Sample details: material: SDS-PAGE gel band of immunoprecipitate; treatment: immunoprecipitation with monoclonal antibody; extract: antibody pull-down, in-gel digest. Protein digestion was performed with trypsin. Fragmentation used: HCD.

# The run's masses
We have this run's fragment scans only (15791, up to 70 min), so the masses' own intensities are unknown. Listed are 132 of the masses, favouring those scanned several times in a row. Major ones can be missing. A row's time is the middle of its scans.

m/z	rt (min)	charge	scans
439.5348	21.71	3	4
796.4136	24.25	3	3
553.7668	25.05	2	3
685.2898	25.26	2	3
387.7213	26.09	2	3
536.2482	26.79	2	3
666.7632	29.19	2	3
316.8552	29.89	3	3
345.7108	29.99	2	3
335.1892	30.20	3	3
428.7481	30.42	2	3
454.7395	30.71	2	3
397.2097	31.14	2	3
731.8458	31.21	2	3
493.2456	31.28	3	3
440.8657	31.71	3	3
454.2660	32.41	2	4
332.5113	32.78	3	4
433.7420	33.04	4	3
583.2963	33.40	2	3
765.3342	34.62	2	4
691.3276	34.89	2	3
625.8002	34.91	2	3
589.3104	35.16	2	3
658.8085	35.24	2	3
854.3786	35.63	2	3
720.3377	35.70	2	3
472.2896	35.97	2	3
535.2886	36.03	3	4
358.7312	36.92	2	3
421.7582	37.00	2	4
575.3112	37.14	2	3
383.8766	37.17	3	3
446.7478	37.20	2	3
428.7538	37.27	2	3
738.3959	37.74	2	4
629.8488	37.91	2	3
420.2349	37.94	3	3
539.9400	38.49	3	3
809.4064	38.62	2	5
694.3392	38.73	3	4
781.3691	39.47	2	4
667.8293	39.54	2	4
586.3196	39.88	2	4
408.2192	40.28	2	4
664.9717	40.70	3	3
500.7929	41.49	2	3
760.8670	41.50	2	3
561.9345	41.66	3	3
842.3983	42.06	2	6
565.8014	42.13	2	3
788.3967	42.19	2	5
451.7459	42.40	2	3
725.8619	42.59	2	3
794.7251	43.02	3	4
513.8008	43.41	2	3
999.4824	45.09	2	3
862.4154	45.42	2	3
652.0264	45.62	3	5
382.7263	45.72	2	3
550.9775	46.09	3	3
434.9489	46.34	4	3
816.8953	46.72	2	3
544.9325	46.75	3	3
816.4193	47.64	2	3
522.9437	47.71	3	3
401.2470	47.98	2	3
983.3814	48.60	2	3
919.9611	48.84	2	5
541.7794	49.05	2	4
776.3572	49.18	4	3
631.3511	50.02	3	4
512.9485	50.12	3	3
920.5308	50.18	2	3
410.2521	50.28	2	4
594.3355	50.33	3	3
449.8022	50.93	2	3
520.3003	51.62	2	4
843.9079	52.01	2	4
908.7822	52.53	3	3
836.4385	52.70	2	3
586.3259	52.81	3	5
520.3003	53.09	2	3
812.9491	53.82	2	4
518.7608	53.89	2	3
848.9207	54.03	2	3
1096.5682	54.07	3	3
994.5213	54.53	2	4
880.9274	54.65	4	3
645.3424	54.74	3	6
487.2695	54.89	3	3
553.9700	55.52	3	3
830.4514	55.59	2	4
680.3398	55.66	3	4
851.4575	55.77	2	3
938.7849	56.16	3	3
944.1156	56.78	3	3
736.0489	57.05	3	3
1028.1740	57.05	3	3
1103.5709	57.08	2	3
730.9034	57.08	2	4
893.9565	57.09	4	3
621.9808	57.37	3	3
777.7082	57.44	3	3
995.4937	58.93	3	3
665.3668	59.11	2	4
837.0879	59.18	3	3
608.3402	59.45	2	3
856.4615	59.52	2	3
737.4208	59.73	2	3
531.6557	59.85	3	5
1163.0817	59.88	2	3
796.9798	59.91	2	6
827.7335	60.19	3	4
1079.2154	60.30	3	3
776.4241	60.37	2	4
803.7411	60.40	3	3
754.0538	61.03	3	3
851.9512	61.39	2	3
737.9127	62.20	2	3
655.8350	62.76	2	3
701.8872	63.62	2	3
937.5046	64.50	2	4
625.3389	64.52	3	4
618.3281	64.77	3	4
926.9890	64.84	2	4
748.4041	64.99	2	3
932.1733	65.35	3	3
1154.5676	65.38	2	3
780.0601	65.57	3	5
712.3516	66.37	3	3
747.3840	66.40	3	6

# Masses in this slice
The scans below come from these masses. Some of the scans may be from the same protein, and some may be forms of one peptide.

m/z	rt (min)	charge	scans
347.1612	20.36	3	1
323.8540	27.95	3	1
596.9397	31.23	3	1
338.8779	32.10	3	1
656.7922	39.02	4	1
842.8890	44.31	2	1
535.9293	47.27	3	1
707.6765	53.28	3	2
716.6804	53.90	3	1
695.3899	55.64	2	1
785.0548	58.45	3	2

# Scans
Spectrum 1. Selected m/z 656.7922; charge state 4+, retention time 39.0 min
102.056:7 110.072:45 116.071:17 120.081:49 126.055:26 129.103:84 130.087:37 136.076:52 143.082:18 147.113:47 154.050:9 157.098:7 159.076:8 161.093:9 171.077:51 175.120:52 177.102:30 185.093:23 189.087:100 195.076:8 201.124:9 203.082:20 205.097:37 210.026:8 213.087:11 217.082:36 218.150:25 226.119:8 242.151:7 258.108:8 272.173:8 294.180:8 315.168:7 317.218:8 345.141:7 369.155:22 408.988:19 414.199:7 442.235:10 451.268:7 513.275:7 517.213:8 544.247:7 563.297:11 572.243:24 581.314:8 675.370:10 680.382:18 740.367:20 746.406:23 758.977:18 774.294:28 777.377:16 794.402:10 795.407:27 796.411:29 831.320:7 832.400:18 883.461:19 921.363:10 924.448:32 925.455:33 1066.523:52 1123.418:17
ID: SEM(ox)EM(ox)AHLYSLC(cam)DAAHAQTEVAK (highly likely)
From: Mitochondrial import receptor subunit TOM70 (TOMM70, O94826, Homo sapiens)
Fragment matches:
189.087,a2
129.103,y1-H2O
136.076,imm. Y
147.113,y1
110.072,imm. H
130.087,y1-NH3
217.082,b2
218.150,y2
746.406,y7
883.461,y8
832.400,y15++
442.235,y8++
675.370,y6
201.124,y2-NH3
258.108,internal DAA
317.218,y3
513.275,y10++
102.056,imm. E

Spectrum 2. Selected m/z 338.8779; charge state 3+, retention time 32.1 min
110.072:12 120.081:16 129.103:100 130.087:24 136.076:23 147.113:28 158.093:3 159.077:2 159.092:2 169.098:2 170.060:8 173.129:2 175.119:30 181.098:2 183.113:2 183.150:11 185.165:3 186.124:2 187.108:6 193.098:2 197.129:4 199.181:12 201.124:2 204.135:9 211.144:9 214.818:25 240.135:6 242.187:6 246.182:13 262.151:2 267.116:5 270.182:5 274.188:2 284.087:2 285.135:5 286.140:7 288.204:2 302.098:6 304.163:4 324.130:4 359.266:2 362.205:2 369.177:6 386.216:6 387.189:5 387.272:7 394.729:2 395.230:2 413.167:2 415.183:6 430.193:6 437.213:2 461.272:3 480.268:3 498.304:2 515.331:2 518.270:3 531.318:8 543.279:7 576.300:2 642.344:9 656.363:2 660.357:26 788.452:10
ID: LIKEGDIVK (almost certain)
From: ATP synthase F(1) complex subunit alpha, mitochondrial (ATP5F1A, P25705, Homo sapiens) (or a close relative)
Fragment matches:
129.103,y1-H2O
147.113,y1
660.357,y6
130.087,y1-NH3
246.182,y2
199.181,a2
788.452,y7
642.344,y6-H2O
531.318,y5
286.140,internal GDI
302.098,internal EGD
415.183,internal EGDI
430.193,internal KEGD
386.216,y7-NH3++
656.363,b6
359.266,y3
394.729,y7++
284.087,internal EGD-H2O

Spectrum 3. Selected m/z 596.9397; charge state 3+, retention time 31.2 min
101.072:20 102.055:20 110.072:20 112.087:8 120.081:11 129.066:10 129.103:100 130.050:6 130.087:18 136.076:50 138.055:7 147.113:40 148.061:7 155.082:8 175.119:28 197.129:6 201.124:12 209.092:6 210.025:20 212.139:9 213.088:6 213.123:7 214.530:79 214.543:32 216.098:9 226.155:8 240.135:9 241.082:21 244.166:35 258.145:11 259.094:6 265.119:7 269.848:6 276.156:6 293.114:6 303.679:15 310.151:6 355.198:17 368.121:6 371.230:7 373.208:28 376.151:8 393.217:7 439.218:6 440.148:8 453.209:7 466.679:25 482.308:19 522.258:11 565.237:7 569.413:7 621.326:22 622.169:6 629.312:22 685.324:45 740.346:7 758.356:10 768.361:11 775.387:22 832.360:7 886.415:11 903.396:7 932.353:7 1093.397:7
ID: KLEEEEQAM(ox)YEM(ox)VK (almost certain)
From: LEM domain-containing protein 2 (LEMD2, Q8NC56, Homo sapiens)
Fragment matches:
129.103,y1-H2O
136.076,imm. Y
685.324,y5
147.113,y1
629.312,b5
621.326,y5-CH4SO
101.072,imm. Q
102.055,imm. E
130.087,y1-NH3
522.258,y4
768.361,y6-CH4SO
886.415,b7
758.356,b6
440.148,internal M(ox)YE
371.230,b3
740.346,b6-H2O
903.396,y7
832.360,y6
393.217,y3

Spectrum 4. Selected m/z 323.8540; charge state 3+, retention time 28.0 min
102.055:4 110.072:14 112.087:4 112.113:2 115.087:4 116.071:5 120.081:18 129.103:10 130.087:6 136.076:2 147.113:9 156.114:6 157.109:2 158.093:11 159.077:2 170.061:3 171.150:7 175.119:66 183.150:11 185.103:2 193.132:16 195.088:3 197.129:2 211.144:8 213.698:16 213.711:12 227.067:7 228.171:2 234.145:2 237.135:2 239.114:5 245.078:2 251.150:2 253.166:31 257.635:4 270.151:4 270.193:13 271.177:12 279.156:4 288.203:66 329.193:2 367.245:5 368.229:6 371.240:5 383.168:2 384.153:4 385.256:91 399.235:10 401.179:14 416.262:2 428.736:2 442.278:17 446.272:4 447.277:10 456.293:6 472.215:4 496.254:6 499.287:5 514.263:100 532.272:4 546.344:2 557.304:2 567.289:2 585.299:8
ID: LREDAPLR (almost certain)
From: LEM domain-containing protein 2 (LEMD2, Q8NC56, Homo sapiens)
Fragment matches:
514.263,b4
385.256,y3
288.203,y2
175.119,y1
253.166,b2-NH3
193.132,y3++
401.179,internal RED
270.193,b2
271.177,y2-NH3
158.093,y1-NH3
183.150,internal PL-CO
399.235,b3
585.299,b5
211.144,internal PL
227.067,internal ED-H2O
368.229,y3-NH3
496.254,b4-H2O
456.293,y4
371.240,a3
367.245,y3-H2O
257.635,b4++
112.087,imm. R-NH3
472.215,internal REDA
102.055,imm. E
383.168,internal RED-H2O
157.109,y1-H2O
245.078,internal ED
567.289,b5-H2O
428.736,y7++
557.304,a5

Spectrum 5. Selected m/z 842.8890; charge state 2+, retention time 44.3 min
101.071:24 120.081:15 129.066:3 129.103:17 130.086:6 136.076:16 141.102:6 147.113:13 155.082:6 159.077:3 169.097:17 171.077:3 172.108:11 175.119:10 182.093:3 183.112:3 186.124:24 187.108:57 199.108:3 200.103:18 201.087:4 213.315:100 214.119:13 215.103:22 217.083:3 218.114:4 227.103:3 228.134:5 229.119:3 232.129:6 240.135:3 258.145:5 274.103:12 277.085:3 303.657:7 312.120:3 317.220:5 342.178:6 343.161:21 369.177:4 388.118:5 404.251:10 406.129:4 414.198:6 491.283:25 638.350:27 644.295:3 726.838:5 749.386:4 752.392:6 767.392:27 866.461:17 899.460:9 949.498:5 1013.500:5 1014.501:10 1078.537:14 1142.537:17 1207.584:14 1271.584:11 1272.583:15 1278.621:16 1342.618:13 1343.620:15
ID: N(deam)VQAEEM(ox)VEFSSGLK (highly likely)
From: ATP synthase F(1) complex subunit alpha, mitochondrial (ATP5F1A, P25705, Homo sapiens)
Fragment matches:
187.108,a2
638.350,y6
767.392,y7
491.283,y5
101.071,imm. Q
215.103,b2
343.161,b3
1142.537,y10
866.461,y8
129.103,y1-H2O
1278.621,y12-CH4SO
1343.620,y12 isotope
1272.583,y11 isotope
120.081,imm. F
1078.537,y10-CH4SO
1207.584,y11-CH4SO
147.113,y1
1342.618,y12
1271.584,y11
404.251,y4
130.086,y1-NH3
414.198,b4
1013.500,y9
317.220,y3
949.498,y9-CH4SO
726.838,y13-H2O++
258.145,internal SGL
388.118,internal EEM(ox)-H2O
749.386,y7-H2O
406.129,internal EEM(ox)
240.135,internal SGL-H2O

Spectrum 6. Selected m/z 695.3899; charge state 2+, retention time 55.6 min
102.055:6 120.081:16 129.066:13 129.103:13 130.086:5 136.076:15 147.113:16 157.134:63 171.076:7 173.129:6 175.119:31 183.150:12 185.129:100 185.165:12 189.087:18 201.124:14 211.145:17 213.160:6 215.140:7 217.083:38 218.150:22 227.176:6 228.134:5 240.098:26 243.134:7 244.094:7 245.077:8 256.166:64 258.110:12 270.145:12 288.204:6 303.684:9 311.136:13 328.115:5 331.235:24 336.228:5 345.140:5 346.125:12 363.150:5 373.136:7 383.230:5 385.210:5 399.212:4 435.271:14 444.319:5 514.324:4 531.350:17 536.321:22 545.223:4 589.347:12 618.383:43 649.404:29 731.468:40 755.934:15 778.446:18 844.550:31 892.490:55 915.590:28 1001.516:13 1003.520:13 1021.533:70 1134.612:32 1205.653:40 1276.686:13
ID: IAALENELTFLR (almost certain)
From: Mitochondrial fission regulator 2 (MTFR2, Q6P444, Homo sapiens)
Fragment matches:
185.129,b2
1021.533,y8
256.166,b3
157.134,a2
892.490,y7
1205.653,y10
1134.612,y9
175.119,y1
649.404,y5
536.321,y4
778.446,y6
120.081,imm. F
435.271,y3
1003.520,y8-H2O
1276.686,y11
243.134,internal LE
215.140,internal LT
373.136,internal ENE
244.094,internal EN
102.055,imm. E
288.204,y2
385.210,internal AALE

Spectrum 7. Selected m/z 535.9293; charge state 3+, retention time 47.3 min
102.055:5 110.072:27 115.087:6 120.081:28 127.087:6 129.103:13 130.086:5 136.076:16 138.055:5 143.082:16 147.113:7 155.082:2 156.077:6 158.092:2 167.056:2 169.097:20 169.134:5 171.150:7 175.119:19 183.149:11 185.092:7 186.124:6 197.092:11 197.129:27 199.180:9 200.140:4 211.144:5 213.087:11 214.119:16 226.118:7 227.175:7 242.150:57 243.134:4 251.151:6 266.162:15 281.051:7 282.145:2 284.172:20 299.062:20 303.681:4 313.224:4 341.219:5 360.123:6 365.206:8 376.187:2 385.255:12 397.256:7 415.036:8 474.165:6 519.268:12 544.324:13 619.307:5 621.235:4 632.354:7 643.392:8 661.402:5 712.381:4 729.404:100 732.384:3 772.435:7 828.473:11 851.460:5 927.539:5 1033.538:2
ID: VNPDM(ox)NFEVFIHK (almost certain)
From: Ras-related GTP-binding protein C (RRAGC, Q9HB90, Homo sapiens)
Fragment matches:
120.081,imm. F
110.072,imm. H
284.172,y2
214.119,b2
266.162,y2-H2O
129.103,y1-H2O
544.324,y4
197.092,b2-NH3
643.392,y5
147.113,y1
772.435,y6
397.256,y3
186.124,a2
360.123,internal PDM(ox)
474.165,internal NPDM(ox)
130.086,y1-NH3
102.055,imm. E
621.235,internal PDM(ox)NF
1033.538,y8
376.187,internal FEV
Looks chimeric with: AAVVPLGTWR, charge 2, m/z 535.31; its peaks: b2 143.082, y1 175.119, b3 242.150, b4 341.219, y4 519.268, y5 632.354, y6 729.404, y7 828.473, y8 927.539

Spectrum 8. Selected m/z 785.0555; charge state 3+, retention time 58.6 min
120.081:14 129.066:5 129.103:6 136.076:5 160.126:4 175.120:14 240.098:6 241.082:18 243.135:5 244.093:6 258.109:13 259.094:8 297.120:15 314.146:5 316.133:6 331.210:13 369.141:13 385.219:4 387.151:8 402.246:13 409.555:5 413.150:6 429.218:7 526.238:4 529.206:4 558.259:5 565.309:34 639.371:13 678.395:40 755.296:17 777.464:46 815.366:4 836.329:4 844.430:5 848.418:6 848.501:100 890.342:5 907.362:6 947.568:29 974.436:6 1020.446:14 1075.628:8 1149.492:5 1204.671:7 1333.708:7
ID: QGQYS(fo)PM(ox)AIEEQVAVIYAGVR (highly likely)
From: ATP synthase F(1) complex subunit alpha, mitochondrial (ATP5F1A, P25705, Homo sapiens)
Fragment matches:
848.501,y8
777.464,y7
678.395,y6
565.309,y5
947.568,y9
241.082,internal EE-H2O
297.120,b3-NH3
175.120,y1
1020.446,b9
402.246,y4
258.109,internal EQ
369.141,internal EEQ-H2O
331.210,y3
387.151,internal EEQ
1075.628,y10
259.094,internal EE
429.218,internal PM(ox)AI
1333.708,y12
1204.671,y11
907.362,b8
240.098,internal EQ-H2O
316.133,internal PM(ox)A
890.342,b8-NH3
136.076,imm. Y
558.259,internal PM(ox)AIE
129.066,internal AG
243.135,internal IE
314.146,b3
1149.492,b10
385.219,y4-NH3
836.329,b7

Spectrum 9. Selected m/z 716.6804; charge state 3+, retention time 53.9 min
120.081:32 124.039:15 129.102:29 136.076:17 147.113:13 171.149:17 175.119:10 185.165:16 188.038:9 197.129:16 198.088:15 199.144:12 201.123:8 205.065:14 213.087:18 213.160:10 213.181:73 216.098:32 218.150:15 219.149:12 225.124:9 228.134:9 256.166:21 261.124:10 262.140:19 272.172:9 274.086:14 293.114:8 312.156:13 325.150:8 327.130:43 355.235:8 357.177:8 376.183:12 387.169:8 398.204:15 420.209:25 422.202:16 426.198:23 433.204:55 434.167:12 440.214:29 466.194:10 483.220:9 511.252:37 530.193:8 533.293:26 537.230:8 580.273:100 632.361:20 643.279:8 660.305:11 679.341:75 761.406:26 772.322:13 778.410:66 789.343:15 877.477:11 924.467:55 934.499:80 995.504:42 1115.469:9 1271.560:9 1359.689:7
ID: none found

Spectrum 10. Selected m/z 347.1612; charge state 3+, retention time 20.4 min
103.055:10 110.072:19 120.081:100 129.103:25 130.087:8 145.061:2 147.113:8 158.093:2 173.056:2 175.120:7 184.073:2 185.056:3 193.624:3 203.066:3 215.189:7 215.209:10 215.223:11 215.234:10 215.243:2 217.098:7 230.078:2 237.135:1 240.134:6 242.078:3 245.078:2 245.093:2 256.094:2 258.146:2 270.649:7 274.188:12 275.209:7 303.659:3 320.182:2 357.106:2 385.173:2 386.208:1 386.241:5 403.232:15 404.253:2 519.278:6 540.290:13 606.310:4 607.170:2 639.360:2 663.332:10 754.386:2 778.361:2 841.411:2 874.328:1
ID: FNDGSDEKK (almost certain)
From: ATP synthase F(1) complex subunit alpha, mitochondrial (ATP5F1A, P25705, Homo sapiens)
Fragment matches:
120.081,imm. F
129.103,y1-H2O
663.332,y6
130.087,y1-NH3
147.113,y1
275.209,y2
519.278,y4
240.134,internal EK-H2O
386.241,y3-H2O
606.310,y5
185.056,internal SD-H2O
193.624,y3-H2O++
203.066,internal SD
303.659,y5++
145.061,internal GS
230.078,internal ND
173.056,internal DG
258.146,internal EK
404.253,y3
778.361,y7
245.093,b2-NH3
245.078,internal DE
Looks chimeric with: KASDVHEVR, charge 3, m/z 347.52; its peaks: y1 175.120, y2 274.188, y3 403.232, y4 540.290, y5 639.360, y6 754.386

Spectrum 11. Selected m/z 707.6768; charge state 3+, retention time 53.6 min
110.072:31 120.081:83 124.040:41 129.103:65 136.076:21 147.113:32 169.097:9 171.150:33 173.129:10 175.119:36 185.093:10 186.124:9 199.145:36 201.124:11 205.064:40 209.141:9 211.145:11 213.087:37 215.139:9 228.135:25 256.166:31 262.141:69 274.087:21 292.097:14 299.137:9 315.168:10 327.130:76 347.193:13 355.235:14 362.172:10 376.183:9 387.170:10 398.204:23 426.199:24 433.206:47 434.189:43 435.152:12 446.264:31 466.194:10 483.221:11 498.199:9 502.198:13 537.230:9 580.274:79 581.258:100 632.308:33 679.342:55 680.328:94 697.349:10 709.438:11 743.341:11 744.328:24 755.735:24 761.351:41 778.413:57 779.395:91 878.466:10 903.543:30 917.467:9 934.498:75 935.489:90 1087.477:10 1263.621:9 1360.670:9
ID: GM(ox)SLNLEPDNVGVVVFGN(deam)DK (more likely than not) or GM(ox)SLNLEPDN(deam)VGVVVFGNDK (less likely)
The peaks do not settle the modification site.
From: ATP synthase F(1) complex subunit alpha, mitochondrial (ATP5F1A, P25705, Homo sapiens)
Fragment matches (best match):
581.258,y5
680.328,y6
779.395,y7
935.489,y9
120.081,imm. F
327.130,internal PDN
262.141,y2
129.103,y1-H2O
434.189,y4
761.351,b7
205.064,b2
213.087,internal PD
199.145,internal VV
171.150,internal VV-CO
632.308,b6
147.113,y1
256.166,internal VGV
228.135,internal LN
744.328,b7-NH3
426.199,internal PDNV
274.087,b3-H2O
355.235,internal VGVV
292.097,b3
502.198,b5-NH3
435.152,internal FGN(deam)D
201.124,internal SL
743.341,b7-H2O
483.221,internal PDNVG
878.466,y8
173.129,internal SL-CO
697.349,b7-CH4SO
315.168,internal SLN
1087.477,b10
185.093,internal PD-CO
387.170,b4-H2O
1263.621,y12
1360.670,y13
917.467,y9-H2O

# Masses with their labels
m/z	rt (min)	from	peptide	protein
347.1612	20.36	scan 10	FNDGSDEKK	ATP5F1A
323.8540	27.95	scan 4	LREDAPLR	LEMD2
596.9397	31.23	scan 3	KLEEEEQAM(ox)YEM(ox)VK	LEMD2
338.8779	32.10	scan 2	LIKEGDIVK	ATP5F1A (or a close relative)
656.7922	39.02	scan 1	SEM(ox)EM(ox)AHLYSLC(cam)DAAHAQTEVAK	TOMM70
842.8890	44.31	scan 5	N(deam)VQAEEM(ox)VEFSSGLK	ATP5F1A
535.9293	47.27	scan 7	VNPDM(ox)NFEVFIHK	RRAGC
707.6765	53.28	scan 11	GM(ox)SLNLEPDNVGVVVFGN(deam)DK (site uncertain)	ATP5F1A
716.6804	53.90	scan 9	unknown	-
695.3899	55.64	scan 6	IAALENELTFLR	MTFR2
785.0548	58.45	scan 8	QGQYS(fo)PM(ox)AIEEQVAVIYAGVR	ATP5F1A

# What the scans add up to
- Scans 2, 5, 8, 10 and 11: 5 peptides of ATP synthase F(1) complex subunit alpha, mitochondrial (ATP5F1A, P25705, Homo sapiens). These scans cover residues 89-132, 232-240 and 473-493 of its 553 residues. 1 of the peptides could also come from a close relative.
- Scans 3 and 4: 2 peptides of LEM domain-containing protein 2 (LEMD2, Q8NC56, Homo sapiens). These scans cover residues 68-75 and 403-416 of its 503 residues.